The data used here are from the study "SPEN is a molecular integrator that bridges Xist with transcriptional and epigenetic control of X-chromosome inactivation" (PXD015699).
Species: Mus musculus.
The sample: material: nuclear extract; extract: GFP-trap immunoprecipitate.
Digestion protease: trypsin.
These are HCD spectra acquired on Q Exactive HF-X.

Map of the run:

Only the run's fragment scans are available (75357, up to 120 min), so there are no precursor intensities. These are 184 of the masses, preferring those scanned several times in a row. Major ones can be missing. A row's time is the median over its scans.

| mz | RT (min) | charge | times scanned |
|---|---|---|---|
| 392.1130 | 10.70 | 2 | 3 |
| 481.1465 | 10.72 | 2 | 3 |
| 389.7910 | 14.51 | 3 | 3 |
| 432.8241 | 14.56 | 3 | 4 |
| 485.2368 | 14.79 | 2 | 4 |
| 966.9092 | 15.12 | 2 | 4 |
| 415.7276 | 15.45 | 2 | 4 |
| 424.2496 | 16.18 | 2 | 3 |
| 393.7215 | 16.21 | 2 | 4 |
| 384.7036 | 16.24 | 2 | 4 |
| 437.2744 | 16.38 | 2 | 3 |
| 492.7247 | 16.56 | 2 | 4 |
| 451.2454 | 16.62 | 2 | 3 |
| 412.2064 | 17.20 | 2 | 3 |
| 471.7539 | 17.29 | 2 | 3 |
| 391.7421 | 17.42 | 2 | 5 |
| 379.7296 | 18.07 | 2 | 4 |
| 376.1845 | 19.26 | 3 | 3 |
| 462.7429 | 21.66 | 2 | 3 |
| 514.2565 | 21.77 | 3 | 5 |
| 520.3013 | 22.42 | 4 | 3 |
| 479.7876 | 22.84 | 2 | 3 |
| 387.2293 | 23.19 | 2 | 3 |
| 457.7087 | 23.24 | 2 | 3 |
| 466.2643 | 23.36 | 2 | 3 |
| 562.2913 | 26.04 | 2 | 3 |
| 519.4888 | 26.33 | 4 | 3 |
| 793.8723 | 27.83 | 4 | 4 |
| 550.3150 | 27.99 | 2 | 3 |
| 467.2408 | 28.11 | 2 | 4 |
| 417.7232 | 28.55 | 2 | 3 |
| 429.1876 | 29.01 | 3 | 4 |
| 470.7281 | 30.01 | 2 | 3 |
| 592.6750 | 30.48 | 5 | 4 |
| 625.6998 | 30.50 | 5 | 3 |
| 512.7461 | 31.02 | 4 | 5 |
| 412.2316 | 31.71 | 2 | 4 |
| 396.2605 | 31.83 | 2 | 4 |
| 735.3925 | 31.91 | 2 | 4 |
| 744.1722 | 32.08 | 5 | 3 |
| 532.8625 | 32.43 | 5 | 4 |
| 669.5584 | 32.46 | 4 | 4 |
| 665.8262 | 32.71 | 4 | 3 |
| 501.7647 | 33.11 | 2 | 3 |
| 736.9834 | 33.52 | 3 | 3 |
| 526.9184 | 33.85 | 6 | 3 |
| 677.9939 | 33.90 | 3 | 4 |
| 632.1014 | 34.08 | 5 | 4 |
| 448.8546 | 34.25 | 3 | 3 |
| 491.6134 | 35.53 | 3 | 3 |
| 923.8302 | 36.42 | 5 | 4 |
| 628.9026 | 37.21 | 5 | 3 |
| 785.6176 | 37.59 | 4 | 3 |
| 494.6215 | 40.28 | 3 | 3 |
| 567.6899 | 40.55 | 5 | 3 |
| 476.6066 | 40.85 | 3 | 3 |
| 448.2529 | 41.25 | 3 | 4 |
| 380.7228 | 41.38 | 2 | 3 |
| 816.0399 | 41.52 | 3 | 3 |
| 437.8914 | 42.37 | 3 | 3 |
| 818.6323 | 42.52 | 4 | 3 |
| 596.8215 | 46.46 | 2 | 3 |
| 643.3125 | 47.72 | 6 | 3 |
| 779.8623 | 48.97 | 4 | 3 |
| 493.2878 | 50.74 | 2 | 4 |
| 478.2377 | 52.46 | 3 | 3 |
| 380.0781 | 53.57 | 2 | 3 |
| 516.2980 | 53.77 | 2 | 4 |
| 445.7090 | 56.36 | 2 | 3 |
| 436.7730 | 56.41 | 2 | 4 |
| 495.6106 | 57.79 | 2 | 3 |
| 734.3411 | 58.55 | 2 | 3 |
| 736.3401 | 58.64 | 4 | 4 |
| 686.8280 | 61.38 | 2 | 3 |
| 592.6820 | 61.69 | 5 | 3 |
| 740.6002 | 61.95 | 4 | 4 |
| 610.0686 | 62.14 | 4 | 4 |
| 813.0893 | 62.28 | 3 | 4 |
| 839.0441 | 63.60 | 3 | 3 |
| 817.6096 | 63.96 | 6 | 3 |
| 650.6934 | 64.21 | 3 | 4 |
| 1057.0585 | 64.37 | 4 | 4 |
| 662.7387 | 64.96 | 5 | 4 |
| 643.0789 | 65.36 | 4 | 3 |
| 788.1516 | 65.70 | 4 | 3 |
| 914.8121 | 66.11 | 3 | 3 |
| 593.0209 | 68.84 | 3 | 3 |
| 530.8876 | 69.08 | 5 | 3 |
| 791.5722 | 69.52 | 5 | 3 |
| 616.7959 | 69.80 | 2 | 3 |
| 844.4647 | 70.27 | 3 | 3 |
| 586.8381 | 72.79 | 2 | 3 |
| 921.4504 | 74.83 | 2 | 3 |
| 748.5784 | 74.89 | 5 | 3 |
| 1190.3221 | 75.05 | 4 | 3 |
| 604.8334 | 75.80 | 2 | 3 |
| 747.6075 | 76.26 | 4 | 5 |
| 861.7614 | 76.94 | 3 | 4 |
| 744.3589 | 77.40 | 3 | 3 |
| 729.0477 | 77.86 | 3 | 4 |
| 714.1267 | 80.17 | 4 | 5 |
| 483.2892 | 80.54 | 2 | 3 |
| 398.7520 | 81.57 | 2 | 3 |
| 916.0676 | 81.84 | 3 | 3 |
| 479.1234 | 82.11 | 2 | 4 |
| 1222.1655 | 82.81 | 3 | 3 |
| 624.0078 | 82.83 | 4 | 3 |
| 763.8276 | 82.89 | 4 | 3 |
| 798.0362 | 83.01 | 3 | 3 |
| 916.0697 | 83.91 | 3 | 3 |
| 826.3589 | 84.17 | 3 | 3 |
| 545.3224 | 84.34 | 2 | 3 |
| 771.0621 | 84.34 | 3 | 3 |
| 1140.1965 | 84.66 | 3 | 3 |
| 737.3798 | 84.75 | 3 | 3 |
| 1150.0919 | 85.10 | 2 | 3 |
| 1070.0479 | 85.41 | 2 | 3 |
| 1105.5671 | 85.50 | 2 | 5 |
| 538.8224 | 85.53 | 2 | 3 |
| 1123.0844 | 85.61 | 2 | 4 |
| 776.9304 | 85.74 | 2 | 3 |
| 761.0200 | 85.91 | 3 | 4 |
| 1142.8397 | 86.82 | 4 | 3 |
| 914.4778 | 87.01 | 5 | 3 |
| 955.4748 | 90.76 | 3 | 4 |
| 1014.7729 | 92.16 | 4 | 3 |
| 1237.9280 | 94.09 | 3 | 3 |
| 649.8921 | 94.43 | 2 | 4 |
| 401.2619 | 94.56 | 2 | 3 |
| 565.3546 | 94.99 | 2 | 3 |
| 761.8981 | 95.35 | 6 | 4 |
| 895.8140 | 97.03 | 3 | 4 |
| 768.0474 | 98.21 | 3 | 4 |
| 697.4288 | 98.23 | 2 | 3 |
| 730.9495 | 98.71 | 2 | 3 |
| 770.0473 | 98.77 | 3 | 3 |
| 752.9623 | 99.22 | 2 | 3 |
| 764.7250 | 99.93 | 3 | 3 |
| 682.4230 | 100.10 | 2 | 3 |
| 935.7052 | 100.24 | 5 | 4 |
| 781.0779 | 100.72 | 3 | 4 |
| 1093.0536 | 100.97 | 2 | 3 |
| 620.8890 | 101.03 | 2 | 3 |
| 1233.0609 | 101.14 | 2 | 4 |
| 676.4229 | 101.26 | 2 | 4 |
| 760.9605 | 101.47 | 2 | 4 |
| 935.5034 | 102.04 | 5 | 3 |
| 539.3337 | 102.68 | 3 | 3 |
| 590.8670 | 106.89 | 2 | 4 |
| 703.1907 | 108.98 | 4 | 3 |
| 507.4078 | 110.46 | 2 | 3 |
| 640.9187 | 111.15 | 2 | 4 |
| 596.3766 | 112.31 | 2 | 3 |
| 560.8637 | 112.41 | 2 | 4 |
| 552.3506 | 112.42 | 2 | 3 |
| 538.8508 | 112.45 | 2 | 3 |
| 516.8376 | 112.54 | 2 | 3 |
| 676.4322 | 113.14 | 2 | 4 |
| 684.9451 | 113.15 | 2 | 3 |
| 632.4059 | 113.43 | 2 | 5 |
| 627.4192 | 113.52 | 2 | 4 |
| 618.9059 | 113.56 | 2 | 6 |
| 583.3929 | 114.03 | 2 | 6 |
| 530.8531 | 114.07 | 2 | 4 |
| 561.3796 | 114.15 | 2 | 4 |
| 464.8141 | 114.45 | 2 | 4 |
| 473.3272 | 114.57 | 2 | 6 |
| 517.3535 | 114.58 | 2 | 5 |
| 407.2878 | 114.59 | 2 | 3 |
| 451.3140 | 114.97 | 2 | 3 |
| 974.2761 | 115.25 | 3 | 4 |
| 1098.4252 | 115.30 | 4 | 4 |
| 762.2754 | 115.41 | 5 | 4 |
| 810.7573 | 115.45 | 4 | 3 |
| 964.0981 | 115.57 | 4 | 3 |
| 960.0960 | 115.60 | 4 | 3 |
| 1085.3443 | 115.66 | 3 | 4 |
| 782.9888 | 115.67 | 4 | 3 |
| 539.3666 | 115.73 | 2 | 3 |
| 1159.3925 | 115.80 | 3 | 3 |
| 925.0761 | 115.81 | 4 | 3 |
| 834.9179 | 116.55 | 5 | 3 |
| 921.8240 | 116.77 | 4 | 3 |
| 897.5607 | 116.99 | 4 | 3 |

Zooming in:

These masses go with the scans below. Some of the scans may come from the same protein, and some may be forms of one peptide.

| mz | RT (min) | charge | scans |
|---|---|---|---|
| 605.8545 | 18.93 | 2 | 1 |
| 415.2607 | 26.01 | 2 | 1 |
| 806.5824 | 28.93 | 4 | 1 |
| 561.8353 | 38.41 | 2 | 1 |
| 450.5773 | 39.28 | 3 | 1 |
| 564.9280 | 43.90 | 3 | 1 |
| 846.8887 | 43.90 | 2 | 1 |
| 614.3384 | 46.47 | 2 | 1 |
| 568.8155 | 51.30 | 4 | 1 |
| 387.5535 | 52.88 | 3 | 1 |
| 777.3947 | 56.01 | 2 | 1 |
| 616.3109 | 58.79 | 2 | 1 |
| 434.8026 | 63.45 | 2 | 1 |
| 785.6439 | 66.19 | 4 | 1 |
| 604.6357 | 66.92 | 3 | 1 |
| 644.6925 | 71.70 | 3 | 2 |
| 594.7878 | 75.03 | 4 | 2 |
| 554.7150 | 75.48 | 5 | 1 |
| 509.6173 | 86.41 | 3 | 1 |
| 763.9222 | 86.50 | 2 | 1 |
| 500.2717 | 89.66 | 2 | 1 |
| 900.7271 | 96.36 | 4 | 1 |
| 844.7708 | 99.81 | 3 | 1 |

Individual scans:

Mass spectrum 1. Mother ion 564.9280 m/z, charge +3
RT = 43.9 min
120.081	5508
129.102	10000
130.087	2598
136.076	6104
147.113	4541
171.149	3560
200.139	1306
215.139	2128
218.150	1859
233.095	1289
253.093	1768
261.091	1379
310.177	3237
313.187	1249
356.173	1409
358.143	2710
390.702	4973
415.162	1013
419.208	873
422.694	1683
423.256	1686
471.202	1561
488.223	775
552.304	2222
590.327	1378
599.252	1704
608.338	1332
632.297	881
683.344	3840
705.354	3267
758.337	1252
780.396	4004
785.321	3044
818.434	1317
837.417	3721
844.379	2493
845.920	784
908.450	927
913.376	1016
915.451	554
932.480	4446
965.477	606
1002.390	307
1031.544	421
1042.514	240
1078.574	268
Fragment assignments: y1 (147.11) | y2 (310.18) | y3 (423.26) | y4 (552.30) | y5 (683.34) | y6 (780.40) | y6^2 (390.70) | y7 (837.42) | y7^2 (419.21) | y8 (908.45) | y9 (965.48) | b3 (356.17) | b4 (471.20) | b5 (599.25) | b7 (785.32) | b9 (913.38) | y1-H2O (129.10) | y1-NH3 (130.09) | int(ME-CO) (233.10) | int(HD) (253.09) | int(ME) (261.09) | int(PME) (358.14) | int(GPME) (415.16) | imm F (120.08) | imm Y (136.08)
What it could be:
- AFHDQEGAGPMEIYK - 0.99
From: DNA (cytosine-5)-methyltransferase 3-like (Dnmt3l, Q9CWR8)
Probably co-isolated: VVNIDTNSLR [z=2] - b3 (313.19) | y5 (590.33) | y6 (705.35) | y7 (818.43) | y8 (932.48) | y9 (1031.54)

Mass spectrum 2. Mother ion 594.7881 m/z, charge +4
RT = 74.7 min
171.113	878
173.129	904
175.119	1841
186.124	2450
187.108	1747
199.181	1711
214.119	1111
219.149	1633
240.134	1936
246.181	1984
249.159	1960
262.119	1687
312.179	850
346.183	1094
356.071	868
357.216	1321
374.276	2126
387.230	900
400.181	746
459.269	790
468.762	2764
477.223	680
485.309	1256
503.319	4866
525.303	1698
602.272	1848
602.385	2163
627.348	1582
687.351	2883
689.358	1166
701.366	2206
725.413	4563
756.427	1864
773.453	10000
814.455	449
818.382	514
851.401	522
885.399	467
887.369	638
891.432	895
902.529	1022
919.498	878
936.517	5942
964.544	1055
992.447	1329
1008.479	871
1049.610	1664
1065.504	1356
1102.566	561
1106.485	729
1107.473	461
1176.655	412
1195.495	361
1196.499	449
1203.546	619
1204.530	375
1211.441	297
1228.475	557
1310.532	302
Fragment assignments: no ion series assigned
What it could be: no peptide assigned

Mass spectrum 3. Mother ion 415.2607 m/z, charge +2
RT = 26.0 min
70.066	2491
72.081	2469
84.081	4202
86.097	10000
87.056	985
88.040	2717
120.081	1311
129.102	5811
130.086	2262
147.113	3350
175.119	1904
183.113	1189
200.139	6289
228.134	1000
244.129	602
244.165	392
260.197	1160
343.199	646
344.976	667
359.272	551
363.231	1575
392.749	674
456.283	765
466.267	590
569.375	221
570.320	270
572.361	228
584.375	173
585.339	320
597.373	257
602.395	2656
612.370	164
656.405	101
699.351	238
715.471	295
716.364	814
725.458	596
Fragment assignments: y1 (147.11) | y2 (260.20) | y6 (715.47) | b2 (228.13) | b5 (570.32) | y1-H2O (129.10) | y1-NH3 (130.09) | y5-H2O (584.38) | a1 (87.06) | a2 (200.14) | int(DK) (244.13) | int(DKV) (343.20) | int(IDKV) (456.28) | imm V (72.08) | imm K-NH3 (84.08) | imm L/I (86.10) | imm D (88.04)
What it could be:
- NIDKVLK - 0.98
From: DNA (cytosine-5)-methyltransferase 3-like (Dnmt3l, Q9CWR8)

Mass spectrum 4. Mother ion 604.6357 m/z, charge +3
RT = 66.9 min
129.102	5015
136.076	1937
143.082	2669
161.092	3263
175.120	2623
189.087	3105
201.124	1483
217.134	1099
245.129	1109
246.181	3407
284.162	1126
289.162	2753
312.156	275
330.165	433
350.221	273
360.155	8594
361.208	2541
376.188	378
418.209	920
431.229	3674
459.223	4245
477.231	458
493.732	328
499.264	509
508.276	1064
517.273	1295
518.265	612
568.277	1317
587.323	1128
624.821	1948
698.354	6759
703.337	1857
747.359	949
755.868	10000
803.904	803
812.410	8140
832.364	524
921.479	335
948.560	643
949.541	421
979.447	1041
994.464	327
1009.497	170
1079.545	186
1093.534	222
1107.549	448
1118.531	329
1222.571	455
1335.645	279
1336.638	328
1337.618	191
Fragment assignments: y1 (175.12) | y2 (289.16) | y3 (418.21) | y4 (517.27) | y6 (703.34) | y8 (979.45) | y9^2 (568.28) | y10^2 (624.82) | y11^2 (698.35) | y12^2 (755.87) | y13^2 (812.41) | b2 (189.09) | y4-H2O (499.26) | y9-NH3 (1118.53) | y12-NH3^2 (747.36) | y13-NH3^2 (803.90) | b3-H2O (284.16) | a2 (161.09) | int(TLD-H2O) (312.16) | int(TLD) (330.17) | int(LDF) (376.19) | int(TLDF) (477.23)
What it could be:
- STLDFIRFEGEVENR - 0.99
From: A-kinase anchoring protein 17A (Akap17a, A0AAA9WW07)

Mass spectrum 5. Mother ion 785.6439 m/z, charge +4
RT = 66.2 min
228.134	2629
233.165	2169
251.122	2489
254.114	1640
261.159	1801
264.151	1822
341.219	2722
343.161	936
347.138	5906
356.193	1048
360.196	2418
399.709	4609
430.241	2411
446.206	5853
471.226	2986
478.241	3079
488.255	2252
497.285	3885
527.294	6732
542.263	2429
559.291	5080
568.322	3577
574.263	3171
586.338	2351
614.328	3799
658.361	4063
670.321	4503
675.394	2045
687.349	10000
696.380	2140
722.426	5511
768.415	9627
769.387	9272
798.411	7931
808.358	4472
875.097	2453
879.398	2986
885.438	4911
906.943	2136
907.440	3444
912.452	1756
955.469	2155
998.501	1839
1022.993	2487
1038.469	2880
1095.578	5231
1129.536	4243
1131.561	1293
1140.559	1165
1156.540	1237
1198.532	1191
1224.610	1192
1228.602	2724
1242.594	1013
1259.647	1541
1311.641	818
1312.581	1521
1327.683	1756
Fragment assignments: y4 (430.24) | y5 (527.29) | y5^2 (264.15) | y6 (614.33) | y8 (798.41) | y8^2 (399.71) | y9 (885.44) | y11 (1095.58) | y12 (1224.61) | y17^2 (906.94) | b4 (343.16) | b11 (1129.54) | b12 (1228.60) | b13 (1327.68) | b19^2 (1022.99) | b3-H2O (254.11) | int(DCK) (347.14) | y17^2 isotope (907.44)
What it could be:
- SSPALKEDSVDVVLEDCKEPLSPSSPPTGR - 0.90
From: DNA (cytosine-5)-methyltransferase 3-like (Dnmt3l, Q9CWR8)

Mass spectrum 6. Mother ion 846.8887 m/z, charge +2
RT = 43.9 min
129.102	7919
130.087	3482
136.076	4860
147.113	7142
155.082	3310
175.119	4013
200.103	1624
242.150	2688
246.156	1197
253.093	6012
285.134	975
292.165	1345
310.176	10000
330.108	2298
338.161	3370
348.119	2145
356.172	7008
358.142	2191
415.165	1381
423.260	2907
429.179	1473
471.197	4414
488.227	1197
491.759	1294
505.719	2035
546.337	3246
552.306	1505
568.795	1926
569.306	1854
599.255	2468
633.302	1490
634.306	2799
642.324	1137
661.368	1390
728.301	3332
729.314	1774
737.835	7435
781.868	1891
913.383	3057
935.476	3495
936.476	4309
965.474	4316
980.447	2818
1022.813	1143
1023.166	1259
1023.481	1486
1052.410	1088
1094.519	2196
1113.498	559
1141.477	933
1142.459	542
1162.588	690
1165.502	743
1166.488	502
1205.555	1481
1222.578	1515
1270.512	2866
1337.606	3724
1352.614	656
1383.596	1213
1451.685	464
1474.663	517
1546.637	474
Same neutral mass as scan 1, at another charge and at about the same time. Shared peaks include that scan's b4, b5, b9, y1, y2, y3, y4 and y9.
Fragment assignments: y1 (147.11) | y2 (310.18) | y3 (423.26) | y4 (552.31) | y9 (965.47) | y10 (1094.52) | y11 (1222.58) | y12 (1337.61) | y13 (1474.66) | y13^2 (737.84) | b3 (356.17) | b4 (471.20) | b5 (599.26) | b6 (728.30) | b9 (913.38) | b10^2 (505.72) | b11 (1141.48) | b12 (1270.51) | b13 (1383.60) | y1-H2O (129.10) | y1-NH3 (130.09) | y2-H2O (292.17) | y11-NH3 (1205.56) | y13-NH3^2 (729.31) | b3-H2O (338.16) | int(GP) (155.08) | int(HD) (253.09) | int(FH) (285.13) | int(PME) (358.14) | int(GPME) (415.17) | imm Y (136.08)
What it could be:
- AFHDQEGAGPMEIYK - 0.99
From: DNA (cytosine-5)-methyltransferase 3-like (Dnmt3l, Q9CWR8)

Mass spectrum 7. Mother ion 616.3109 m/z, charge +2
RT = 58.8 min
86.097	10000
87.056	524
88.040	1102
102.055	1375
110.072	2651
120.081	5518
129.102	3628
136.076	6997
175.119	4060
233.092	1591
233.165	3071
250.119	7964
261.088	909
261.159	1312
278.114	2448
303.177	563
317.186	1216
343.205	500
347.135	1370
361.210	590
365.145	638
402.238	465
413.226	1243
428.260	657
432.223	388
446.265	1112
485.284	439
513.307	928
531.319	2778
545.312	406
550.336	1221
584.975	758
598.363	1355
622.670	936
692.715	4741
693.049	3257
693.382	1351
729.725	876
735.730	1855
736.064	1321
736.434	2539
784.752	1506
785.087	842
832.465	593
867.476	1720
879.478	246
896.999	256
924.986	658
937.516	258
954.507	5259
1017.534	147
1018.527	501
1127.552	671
Fragment assignments: y1 (175.12) | y4 (550.34) | y6 (736.43) | y7 (867.48) | y8 (954.51) | b2 (278.11) | b3 (365.15) | b2-NH3 (261.09) | b3-H2O (347.14) | a1 (87.06) | a2 (250.12) | imm L/I (86.10) | imm Y (136.08)
What it could be:
- NYSMSVYLVR - 0.99
From: E3 SUMO-protein ligase PIAS2 (Pias2, Q8C5D8)

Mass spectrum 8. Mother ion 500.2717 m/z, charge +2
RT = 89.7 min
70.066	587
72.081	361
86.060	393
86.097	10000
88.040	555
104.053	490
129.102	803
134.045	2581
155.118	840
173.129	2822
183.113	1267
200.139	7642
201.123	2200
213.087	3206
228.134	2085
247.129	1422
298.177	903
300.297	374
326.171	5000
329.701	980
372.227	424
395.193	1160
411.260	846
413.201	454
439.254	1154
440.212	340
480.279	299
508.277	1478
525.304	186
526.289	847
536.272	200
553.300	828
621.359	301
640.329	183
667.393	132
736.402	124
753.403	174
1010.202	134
Fragment assignments: y1 (134.05) | y2 (247.13) | b2 (228.13) | b4 (440.21) | b5 (553.30) | b7 (753.40) | b5-NH3 (536.27) | a2 (200.14) | a5 (525.30) | int(IS-CO) (173.13) | int(IS-H2O) (183.11) | int(IS) (201.12) | int(PD) (213.09) | int(IPD) (326.17) | int(IPDI) (439.25) | int(PDIIS) (526.29) | imm P (70.07) | imm L/I (86.10) | imm D (88.04)
What it could be:
- NIPDIISLD - 0.99
From: E3 SUMO-protein ligase PIAS2 (Pias2, Q8C5D8)

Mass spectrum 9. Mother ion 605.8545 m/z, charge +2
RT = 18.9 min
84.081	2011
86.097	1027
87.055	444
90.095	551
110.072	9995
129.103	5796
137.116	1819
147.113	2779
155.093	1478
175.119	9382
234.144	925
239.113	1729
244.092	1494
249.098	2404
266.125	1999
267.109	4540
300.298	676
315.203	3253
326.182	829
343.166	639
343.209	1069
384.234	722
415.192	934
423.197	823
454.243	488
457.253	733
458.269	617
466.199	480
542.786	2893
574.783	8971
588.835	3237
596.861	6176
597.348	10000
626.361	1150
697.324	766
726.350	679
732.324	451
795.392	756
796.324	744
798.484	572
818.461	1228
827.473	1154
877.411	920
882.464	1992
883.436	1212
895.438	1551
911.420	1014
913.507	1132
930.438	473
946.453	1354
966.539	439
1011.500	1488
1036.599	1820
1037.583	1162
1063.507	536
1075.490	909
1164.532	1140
Fragment assignments: y1 (175.12) | y3 (343.21) | y4 (457.25) | y7 (827.47) | b3 (384.23) | b5 (626.36) | b9 (1036.60) | y3-NH3 (326.18) | y8-NH3 (966.54) | parent-NH3^2 (597.35) | imm K-NH3 (84.08) | imm L/I (86.10) | imm N (87.06)
What it could be:
- QVRIEKNPAR - 0.99
From: Paraspeckle component 1 (Pspc1, Q8R326)

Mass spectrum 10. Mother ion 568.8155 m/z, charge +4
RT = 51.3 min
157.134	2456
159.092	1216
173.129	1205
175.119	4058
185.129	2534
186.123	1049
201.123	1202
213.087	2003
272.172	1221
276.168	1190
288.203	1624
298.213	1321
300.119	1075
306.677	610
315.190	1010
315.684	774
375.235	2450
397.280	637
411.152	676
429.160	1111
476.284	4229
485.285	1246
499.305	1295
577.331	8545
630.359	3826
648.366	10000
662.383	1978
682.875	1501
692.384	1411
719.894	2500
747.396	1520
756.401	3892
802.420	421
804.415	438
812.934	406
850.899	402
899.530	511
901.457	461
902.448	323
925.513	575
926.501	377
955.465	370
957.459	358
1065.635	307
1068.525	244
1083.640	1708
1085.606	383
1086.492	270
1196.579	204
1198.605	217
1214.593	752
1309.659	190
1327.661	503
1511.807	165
Fragment assignments: y1 (175.12) | y2 (288.20) | y3 (375.24) | y4 (476.28) | y5 (577.33) | y6 (648.37) | b2 (185.13) | b3 (298.21) | b10 (1083.64) | b14 (1511.81) | b14^2 (756.40) | y6-H2O (630.36) | y6-H2O^2 (315.68) | b10-H2O (1065.64) | b13-H2O^2 (682.88) | b14-H2O^2 (747.40) | a2 (157.13) | int(SL-CO) (173.13) | int(SL) (201.12) | int(DP) (213.09) | int(PDS) (300.12) | int(PDSE) (429.16)
What it could be:
- ALIKEKLTADPDSEIATTSLR - 0.99
From: E3 SUMO-protein ligase PIAS2 (Pias2, Q8C5D8) (or a close relative)

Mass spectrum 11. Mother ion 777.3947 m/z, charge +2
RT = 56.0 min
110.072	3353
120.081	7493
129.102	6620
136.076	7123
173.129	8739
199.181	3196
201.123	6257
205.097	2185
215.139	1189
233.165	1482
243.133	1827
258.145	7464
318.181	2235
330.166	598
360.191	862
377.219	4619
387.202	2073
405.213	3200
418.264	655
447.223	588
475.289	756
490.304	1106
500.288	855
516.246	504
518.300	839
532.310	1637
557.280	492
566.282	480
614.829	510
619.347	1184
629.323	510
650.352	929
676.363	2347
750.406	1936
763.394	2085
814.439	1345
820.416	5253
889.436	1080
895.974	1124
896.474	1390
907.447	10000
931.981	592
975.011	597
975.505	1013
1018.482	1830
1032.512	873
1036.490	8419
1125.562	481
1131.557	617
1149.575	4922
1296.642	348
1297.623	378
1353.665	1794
Fragment assignments: y4 (418.26) | y5 (475.29) | y6 (532.31) | y7 (619.35) | y8 (676.36) | y9 (763.39) | y10 (820.42) | y11 (907.45) | y12 (1036.49) | y13 (1149.58) | y14 (1296.64) | y15 (1353.67) | b2 (201.12) | b3 (258.15) | b4 (405.21) | b5 (518.30) | y1-H2O (129.10) | y11-H2O (889.44) | y12-H2O (1018.48) | y13-H2O (1131.56) | y13-H2O^2 (566.28) | b4-H2O (387.20) | b5-H2O (500.29) | b6-H2O (629.32) | a2 (173.13) | a4 (377.22) | a5 (490.30) | int(GF) (205.10) | int(TL) (215.14) | int(LE) (243.13) | int(LGF) (318.18) | int(LES) (330.17) | int(GFLE) (447.22) | imm F (120.08)
What it could be:
- SLGFLESGSGSGGGTLK - 0.99
From: DNA (cytosine-5)-methyltransferase 3-like (Dnmt3l, Q9CWR8)

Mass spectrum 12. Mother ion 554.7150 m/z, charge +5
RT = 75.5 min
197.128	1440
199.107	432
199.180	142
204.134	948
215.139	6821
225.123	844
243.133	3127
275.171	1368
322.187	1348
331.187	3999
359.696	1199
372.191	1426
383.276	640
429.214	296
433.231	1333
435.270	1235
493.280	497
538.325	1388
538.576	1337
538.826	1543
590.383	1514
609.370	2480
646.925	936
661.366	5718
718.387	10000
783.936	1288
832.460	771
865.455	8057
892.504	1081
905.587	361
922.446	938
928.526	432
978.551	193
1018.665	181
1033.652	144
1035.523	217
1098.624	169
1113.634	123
Fragment assignments: y2 (275.17) | y4 (493.28) | y9 (1113.63) | y13^2 (783.94) | y14^2 (832.46) | b3 (383.28) | b5 (609.37) | b7 (892.50)
What it could be:
- IRIPEPWITPPDLQEKIHIFAQK - 0.90
From: Zinc finger protein RFP (Trim27, Q62158)
Probably co-isolated: ELFGPELFR [z=2] - b2 (243.13) | y2 (322.19) | y3 (435.27) | y5 (661.37) | y6 (718.39) | y7 (865.46)

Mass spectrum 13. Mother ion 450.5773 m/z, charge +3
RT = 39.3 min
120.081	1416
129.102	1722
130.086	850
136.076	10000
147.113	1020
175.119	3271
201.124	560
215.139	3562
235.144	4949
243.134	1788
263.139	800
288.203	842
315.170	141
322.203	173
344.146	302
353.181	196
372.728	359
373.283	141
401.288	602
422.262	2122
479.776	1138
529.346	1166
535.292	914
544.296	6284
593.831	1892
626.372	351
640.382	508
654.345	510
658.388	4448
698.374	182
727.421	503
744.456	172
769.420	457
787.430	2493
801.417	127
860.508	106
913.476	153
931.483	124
Fragment assignments: y1 (175.12) | y5^2 (322.20) | y6^2 (372.73) | y7^2 (422.26) | y8^2 (479.78) | y9^2 (544.30) | y10^2 (593.83) | b2 (263.14) | y5-NH3 (626.37) | y6-NH3 (727.42) | y9-H2O^2 (535.29) | a2 (235.14) | int(VT) (201.12) | int(VED) (344.15) | imm Y (136.08)
What it could be:
- YVEDVTNVVRR - 0.99
From: DNA (cytosine-5)-methyltransferase 3-like (Dnmt3l, Q9CWR8)
Probably co-isolated: LEEQILR [z=2] - b2 (243.13) | y2 (288.20) | y3 (401.29) | y4 (529.35) | y5 (658.39) | y6 (787.43)

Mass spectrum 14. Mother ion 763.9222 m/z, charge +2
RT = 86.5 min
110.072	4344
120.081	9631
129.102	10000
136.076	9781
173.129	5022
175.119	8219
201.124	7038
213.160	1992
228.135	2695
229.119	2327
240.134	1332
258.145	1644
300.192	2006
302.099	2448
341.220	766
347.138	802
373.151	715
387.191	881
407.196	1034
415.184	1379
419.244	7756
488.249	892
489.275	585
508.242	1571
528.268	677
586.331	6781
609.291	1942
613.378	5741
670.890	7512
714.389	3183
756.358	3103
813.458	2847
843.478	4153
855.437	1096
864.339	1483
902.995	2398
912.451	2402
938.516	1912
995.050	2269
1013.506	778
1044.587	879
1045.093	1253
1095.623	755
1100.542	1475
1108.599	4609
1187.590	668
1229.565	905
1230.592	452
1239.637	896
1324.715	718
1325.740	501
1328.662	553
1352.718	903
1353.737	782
Fragment assignments: y1 (175.12) | y3 (419.24) | y7 (843.48) | y10^2 (613.38) | y11^2 (670.89) | b3 (302.10) | b4 (415.18) | b5 (528.27) | b10 (1108.60) | b11 (1239.64) | b12 (1352.72) | a4 (387.19)
What it could be:
- ADDLLRPVLDMLR - 0.99
From: A-kinase anchoring protein 17A (Akap17a, A0AAA9WW07)
Probably co-isolated: WGEAGAEYVVESTGVFTTMEK [z=3] - b3 (373.15) | y3 (407.20) | y4 (508.24) | y5 (609.29) | y6 (756.36) | y8 (912.45) | y9 (1013.51)

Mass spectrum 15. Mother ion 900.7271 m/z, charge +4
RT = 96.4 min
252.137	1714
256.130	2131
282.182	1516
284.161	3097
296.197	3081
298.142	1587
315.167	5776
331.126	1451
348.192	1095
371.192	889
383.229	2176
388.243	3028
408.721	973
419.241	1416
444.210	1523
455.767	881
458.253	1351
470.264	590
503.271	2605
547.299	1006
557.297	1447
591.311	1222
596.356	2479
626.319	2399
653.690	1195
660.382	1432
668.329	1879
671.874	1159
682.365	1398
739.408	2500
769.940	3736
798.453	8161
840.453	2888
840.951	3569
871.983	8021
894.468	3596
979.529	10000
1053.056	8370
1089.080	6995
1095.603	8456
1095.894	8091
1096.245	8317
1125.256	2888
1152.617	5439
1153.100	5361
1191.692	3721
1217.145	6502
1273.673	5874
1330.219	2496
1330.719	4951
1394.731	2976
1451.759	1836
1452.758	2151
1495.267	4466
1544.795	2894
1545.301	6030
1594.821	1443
Fragment assignments: y3 (388.24) | y4 (503.27) | y4^2 (252.14) | y7^2 (408.72) | y8^2 (458.25) | y12^2 (671.87) | y14^2 (769.94) | y15^2 (798.45) | y16^2 (871.98) | y18^2 (979.53) | y19^2 (1053.06) | y21^2 (1152.62) | y22^2 (1217.15) | y23^2 (1273.67) | y24^2 (1330.22) | y25^2 (1394.73) | y26^2 (1451.76) | y27^2 (1495.27) | y28^2 (1544.80) | b3 (315.17) | b3-NH3 (298.14) | int(SPV) (284.16) | int(PVV) (296.20) | int(SNE) (331.13) | int(LEQ) (371.19) | int(SPVV) (383.23) | int(SNEL) (444.21) | int(NELL) (470.26) | int(PVVSNE) (626.32) | y24^2 isotope (1330.72) | y28^2 isotope (1545.30)
What it could be:
- NLSPVVSNELLEQAFSQFGPVEKAVVVVDDRGR via the M+1 peak - 0.98
From: Paraspeckle component 1 (Pspc1, Q8R326)

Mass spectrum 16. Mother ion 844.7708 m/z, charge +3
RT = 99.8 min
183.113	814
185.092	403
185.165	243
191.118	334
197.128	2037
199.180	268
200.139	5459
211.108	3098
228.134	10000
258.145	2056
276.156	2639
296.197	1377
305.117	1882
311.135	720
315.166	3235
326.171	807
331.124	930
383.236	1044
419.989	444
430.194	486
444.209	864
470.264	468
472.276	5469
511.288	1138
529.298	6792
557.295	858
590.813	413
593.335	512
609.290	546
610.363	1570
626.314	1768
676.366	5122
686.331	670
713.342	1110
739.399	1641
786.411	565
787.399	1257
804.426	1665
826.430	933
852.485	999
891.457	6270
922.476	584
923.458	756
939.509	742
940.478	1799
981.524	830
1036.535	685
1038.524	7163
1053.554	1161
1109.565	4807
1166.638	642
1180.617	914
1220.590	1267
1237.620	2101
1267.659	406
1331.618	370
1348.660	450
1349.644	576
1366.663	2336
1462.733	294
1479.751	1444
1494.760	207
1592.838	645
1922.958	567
Fragment assignments: y2 (276.16) | y4 (472.28) | y5 (529.30) | y6 (676.37) | y7 (804.43) | y8 (891.46) | y9 (1038.52) | y10 (1109.57) | y11 (1237.62) | y12 (1366.66) | y13 (1479.75) | y14 (1592.84) | y17 (1922.96) | b2 (228.13) | b3 (315.17) | b5 (511.29) | b6 (610.36) | b9 (940.48) | b10 (1053.55) | b11 (1166.64) | y2-H2O (258.15) | y7-H2O (786.41) | y7-NH3 (787.40) | y11-NH3 (1220.59) | y12-H2O (1348.66) | y12-NH3 (1349.64) | y13-NH3 (1462.73) | b2-NH3 (211.11) | b6-NH3 (593.34) | b9-NH3 (923.46) | b10-NH3 (1036.54) | a2 (200.14) | int(SP) (185.09) | int(PV) (197.13) | int(PVV) (296.20) | int(PVE) (326.17) | int(SNE) (331.12) | int(VSNE) (430.19) | int(SNEL) (444.21) | int(NELL) (470.26) | int(PVVSNE) (626.31)
What it could be:
- NLSPVVSNELLEQAFSQFGPVEK - 0.99
From: Paraspeckle component 1 (Pspc1, Q8R326)

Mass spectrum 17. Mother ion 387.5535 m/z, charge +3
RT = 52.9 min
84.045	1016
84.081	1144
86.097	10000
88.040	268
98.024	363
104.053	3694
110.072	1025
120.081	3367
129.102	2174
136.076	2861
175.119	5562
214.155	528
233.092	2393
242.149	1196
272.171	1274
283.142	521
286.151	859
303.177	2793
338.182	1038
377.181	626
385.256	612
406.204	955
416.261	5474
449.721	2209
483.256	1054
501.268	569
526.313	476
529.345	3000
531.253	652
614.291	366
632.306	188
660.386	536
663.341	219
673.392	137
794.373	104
Fragment assignments: y1 (175.12) | y2 (303.18) | y3 (416.26) | y4 (529.35) | y5 (660.39) | b2 (242.15) | b5 (501.27) | b6 (632.31) | y2-NH3 (286.15) | b5-H2O (483.26) | b6-H2O (614.29) | a2 (214.16) | imm Q-NH3 (84.05) | imm L/I (86.10) | imm M (104.05)
What it could be:
- QLTSAMLLQR - 0.99
From: E3 SUMO-protein ligase PIAS2 (Pias2, Q8C5D8)

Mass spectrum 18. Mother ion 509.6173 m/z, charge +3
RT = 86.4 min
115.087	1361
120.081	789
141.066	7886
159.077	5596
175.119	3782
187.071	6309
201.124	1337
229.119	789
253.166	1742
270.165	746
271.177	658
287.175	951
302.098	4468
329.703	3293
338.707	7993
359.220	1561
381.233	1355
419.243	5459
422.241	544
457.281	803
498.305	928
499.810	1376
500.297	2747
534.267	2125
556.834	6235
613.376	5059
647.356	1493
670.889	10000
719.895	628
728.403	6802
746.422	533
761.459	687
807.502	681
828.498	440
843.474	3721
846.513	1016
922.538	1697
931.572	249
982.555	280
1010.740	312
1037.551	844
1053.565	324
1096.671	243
The same neutral mass as scan 14, in a different charge state and at about the same time. Recurring here: scan 14's b3, y1, y3, y7, y10^2 and y11^2.
Fragment assignments: y1 (175.12) | y3 (419.24) | y4 (534.27) | y5 (647.36) | y6 (746.42) | y7 (843.47) | y7^2 (422.24) | y8^2 (500.30) | y9^2 (556.83) | y10^2 (613.38) | y11^2 (670.89) | y12^2 (728.40) | b2 (187.07) | b3 (302.10) | y2-NH3 (271.18) | y8-NH3 (982.56) | y12-NH3^2 (719.90) | a2 (159.08) | int(DL-CO) (201.12) | int(DL) (229.12) | int(DLLR) (498.31)
What it could be:
- ADDLLRPVLDMLR - 0.99
From: A-kinase anchoring protein 17A (Akap17a, A0AAA9WW07)

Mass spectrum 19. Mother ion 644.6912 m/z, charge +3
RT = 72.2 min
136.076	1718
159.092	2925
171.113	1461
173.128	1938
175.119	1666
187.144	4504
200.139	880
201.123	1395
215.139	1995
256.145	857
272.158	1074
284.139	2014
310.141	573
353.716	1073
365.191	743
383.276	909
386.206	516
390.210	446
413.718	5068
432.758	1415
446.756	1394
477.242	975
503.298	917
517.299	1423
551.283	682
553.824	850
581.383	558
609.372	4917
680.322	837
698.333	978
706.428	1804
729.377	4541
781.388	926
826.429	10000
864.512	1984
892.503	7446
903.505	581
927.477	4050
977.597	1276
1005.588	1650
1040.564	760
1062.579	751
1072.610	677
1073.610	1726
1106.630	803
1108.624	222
Relative to scan 12, this peptide measures about 837.49 Da lighter. The peaks in common include scan 12's b3, b5 and b7. Shifted by that mass, divided by the ion's charge: scan 12's y13^2 to 365.19 (y6^2 here), y14^2 to 413.72 (y7^2 here).
Fragment assignments: y4 (517.30) | y6 (729.38) | y6^2 (365.19) | y7 (826.43) | y7^2 (413.72) | y8 (927.48) | y9 (1040.56) | b3 (383.28) | b5 (609.37) | b6 (706.43) | b6^2 (353.72) | b7 (892.50) | b7^2 (446.76) | b8 (1005.59) | b8^2 (503.30) | b9 (1106.63) | b9^2 (553.82) | y3-H2O (386.21) | a7 (864.51) | a8 (977.60) | int(IT-CO) (187.14) | int(IT) (215.14) | int(PW-CO) (256.15) | int(PW) (284.14) | int(PPD) (310.14) | int(PPDLQ) (551.28) | int(PPDLQE) (680.32) | imm W (159.09)
What it could be:
- IRIPEPWITPPDLQEK - 0.99
From: Zinc finger protein RFP (Trim27, Q62158)

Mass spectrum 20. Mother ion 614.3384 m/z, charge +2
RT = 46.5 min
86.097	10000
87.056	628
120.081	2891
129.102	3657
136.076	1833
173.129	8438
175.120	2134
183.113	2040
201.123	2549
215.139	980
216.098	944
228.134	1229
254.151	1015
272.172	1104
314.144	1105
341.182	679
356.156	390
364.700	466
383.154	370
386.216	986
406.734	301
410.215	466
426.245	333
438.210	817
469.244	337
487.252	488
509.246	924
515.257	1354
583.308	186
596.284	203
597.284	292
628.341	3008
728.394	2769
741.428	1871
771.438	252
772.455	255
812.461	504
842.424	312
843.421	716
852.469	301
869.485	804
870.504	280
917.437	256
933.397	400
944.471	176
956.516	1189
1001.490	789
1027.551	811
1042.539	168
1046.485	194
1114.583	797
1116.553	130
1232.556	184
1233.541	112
Fragment assignments: y1 (175.12) | y2 (272.17) | y3 (386.22) | y4 (515.26) | y5 (628.34) | y6 (741.43) | y7 (869.49) | y9 (1027.55) | y10 (1114.58) | b2 (201.12) | b5 (487.25) | b9 (956.52) | y7-NH3 (852.47) | y7-H2O^2 (426.25) | b2-H2O (183.11) | b3-H2O (254.15) | b4-H2O (341.18) | b5-H2O (469.24) | b6-NH3 (583.31) | a2 (173.13) | int(SQ) (216.10) | imm L/I (86.10) | imm N (87.06)
What it could be:
- ISASQIIENPR - 0.99
From: Transcription termination factor 1a, mitochondrial (Mterf1a, Q8CHZ9) (or a close relative)

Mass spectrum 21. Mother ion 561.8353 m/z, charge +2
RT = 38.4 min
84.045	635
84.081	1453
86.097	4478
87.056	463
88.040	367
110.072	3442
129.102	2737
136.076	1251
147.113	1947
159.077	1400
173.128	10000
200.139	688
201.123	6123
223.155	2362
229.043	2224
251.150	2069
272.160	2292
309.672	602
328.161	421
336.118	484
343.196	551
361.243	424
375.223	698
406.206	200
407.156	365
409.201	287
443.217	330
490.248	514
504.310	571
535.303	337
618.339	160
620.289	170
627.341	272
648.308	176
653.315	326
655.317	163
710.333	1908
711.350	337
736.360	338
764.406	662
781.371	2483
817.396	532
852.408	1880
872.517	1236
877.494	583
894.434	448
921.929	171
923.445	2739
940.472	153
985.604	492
Fragment assignments: y1 (147.11) | y8 (872.52) | y9 (985.60) | b2 (251.15) | b5 (535.30) | b7 (764.41) | b8 (877.49) | y1-H2O (129.10) | b6-H2O (618.34) | b6-H2O^2 (309.67) | a2 (223.16) | imm Q-NH3 (84.05) | imm K-NH3 (84.08) | imm L/I (86.10) | imm N (87.06) | imm H (110.07)
What it could be:
- HLANVTQLVK - 0.99
From: Zinc finger protein RFP (Trim27, Q62158)
Probably co-isolated: SLAAAGYDVEK [z=2] - b2 (201.12) | b3 (272.16) | b4 (343.20) | y3 (375.22) | y4 (490.25) | y5 (653.32) | y6 (710.33) | y7 (781.37) | y8 (852.41) | y9 (923.45)

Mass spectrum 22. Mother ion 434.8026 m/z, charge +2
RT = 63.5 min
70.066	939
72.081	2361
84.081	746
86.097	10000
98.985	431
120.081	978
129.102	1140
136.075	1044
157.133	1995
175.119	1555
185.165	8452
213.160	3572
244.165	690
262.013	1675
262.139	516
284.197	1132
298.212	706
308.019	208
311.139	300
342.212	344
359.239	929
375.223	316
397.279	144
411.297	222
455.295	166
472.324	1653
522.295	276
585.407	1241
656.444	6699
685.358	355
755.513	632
Fragment assignments: y1 (175.12) | y3 (359.24) | y4 (472.32) | y5 (585.41) | y6 (656.44) | y7 (755.51) | b2 (213.16) | b3 (284.20) | b4 (397.28) | y3-NH3 (342.21) | y4-NH3 (455.30) | a2 (185.17) | int(ALL) (298.21) | int(ALLL) (411.30) | imm V (72.08) | imm L/I (86.10)
What it could be:
- LVALLLAR - 0.99
From: A-kinase anchoring protein 17A (Akap17a, A0AAA9WW07)

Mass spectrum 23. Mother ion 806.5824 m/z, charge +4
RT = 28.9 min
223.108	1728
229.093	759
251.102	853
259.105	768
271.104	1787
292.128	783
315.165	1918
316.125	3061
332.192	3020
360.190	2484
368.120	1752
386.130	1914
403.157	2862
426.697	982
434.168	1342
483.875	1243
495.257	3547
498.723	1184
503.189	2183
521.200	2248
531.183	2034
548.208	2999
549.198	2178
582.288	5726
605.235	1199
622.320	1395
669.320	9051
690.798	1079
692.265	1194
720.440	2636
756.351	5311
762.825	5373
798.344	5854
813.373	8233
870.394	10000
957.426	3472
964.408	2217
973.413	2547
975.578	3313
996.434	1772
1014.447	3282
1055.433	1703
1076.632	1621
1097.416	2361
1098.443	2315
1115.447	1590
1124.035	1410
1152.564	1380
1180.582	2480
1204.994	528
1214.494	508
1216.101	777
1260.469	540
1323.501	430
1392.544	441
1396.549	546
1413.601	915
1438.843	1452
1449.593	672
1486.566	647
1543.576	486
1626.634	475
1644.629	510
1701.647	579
Fragment assignments: y3 (332.19) | y4 (495.26) | y5 (582.29) | y6 (669.32) | y7 (756.35) | y8 (813.37) | y9 (870.39) | y10 (957.43) | y11 (1014.45) | y21^2 (973.41) | b4 (316.13) | b5 (403.16) | y3-NH3 (315.17) | y9-H2O^2 (426.70) | y11-H2O (996.43) | y11-H2O^2 (498.72) | y21-H2O^2 (964.41) | y26-H2O^2 (1204.99) | b5-NH3 (386.13) | b6-H2O (548.21) | b6-NH3 (549.20) | b7-H2O (605.24) | b8-H2O (692.27) | b13-H2O (1097.42) | b14-H2O (1260.47) | int(SY-CO) (223.11) | int(GGN) (229.09) | int(SY) (251.10) | int(GNS) (259.11) | int(YQ) (292.13)
What it could be:
- SGGNSYGSSGSSSYNTGSHGGYGTGSGGSSSYQGK - 0.90
From: Interleukin enhancer-binding factor 3 (Ilf3, Q9Z1X4)

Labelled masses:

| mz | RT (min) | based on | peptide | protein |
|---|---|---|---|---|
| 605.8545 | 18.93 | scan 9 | QVRIEKNPAR | Pspc1 |
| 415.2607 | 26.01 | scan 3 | NIDKVLK | Dnmt3l |
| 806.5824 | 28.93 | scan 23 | SGGNSYGSSGSSSYNTGSHGGYGTGSGGSSSYQGK | Ilf3 |
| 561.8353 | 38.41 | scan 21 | HLANVTQLVK | Trim27 |
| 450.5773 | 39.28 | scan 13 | YVEDVTNVVRR | Dnmt3l |
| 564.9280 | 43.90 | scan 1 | AFHDQEGAGPMEIYK | Dnmt3l |
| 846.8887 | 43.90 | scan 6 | AFHDQEGAGPMEIYK | Dnmt3l |
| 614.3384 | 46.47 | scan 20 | ISASQIIENPR | Mterf1a (or a close relative) |
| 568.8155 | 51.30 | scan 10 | ALIKEKLTADPDSEIATTSLR | Pias2 (or a close relative) |
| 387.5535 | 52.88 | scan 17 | QLTSAMLLQR | Pias2 |
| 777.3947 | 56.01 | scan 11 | SLGFLESGSGSGGGTLK | Dnmt3l |
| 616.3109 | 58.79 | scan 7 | NYSMSVYLVR | Pias2 |
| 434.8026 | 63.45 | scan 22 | LVALLLAR | Akap17a |
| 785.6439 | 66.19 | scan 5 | SSPALKEDSVDVVLEDCKEPLSPSSPPTGR | Dnmt3l |
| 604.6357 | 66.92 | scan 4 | STLDFIRFEGEVENR | Akap17a |
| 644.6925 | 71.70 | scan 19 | IRIPEPWITPPDLQEK | Trim27 |
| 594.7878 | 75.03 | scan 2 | unlabelled | - |
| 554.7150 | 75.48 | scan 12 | IRIPEPWITPPDLQEKIHIFAQK | Trim27 |
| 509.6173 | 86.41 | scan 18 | ADDLLRPVLDMLR | Akap17a |
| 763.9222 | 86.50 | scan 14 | ADDLLRPVLDMLR | Akap17a |
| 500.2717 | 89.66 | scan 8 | NIPDIISLD | Pias2 |
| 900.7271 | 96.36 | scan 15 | NLSPVVSNELLEQAFSQFGPVEKAVVVVDDRGR via the M+1 peak | Pspc1 |
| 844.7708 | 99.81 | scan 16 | NLSPVVSNELLEQAFSQFGPVEK | Pspc1 |

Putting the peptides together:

- Scans 1, 3, 5, 6, 11 and 13: 5 peptides of DNA (cytosine-5)-methyltransferase 3-like (Dnmt3l, Q9CWR8). These scans cover residues 40-69, 200-214 and 232-266 of its 421 residues.
- Scans 4, 14, 18 and 22: 3 peptides of A-kinase anchoring protein 17A (Akap17a, A0AAA9WW07). These scans cover residues 74-88, 494-501 and 526-538 of its 717 residues.
- Scans 7, 8, 10 and 17: 4 peptides of E3 SUMO-protein ligase PIAS2 (Pias2, Q8C5D8). These scans cover residues 288-307, 321-341 and 613-621 of its 621 residues. 1 of the peptides could also come from a close relative.
- Scans 9, 15 and 16: 3 peptides of Paraspeckle component 1 (Pspc1, Q8R326). These scans cover residues 9-18 and 161-193 of its 523 residues.
- Scans 12, 19 and 21: 3 peptides of Zinc finger protein RFP (Trim27, Q62158). These scans cover residues 70-79 and 261-283 of its 513 residues.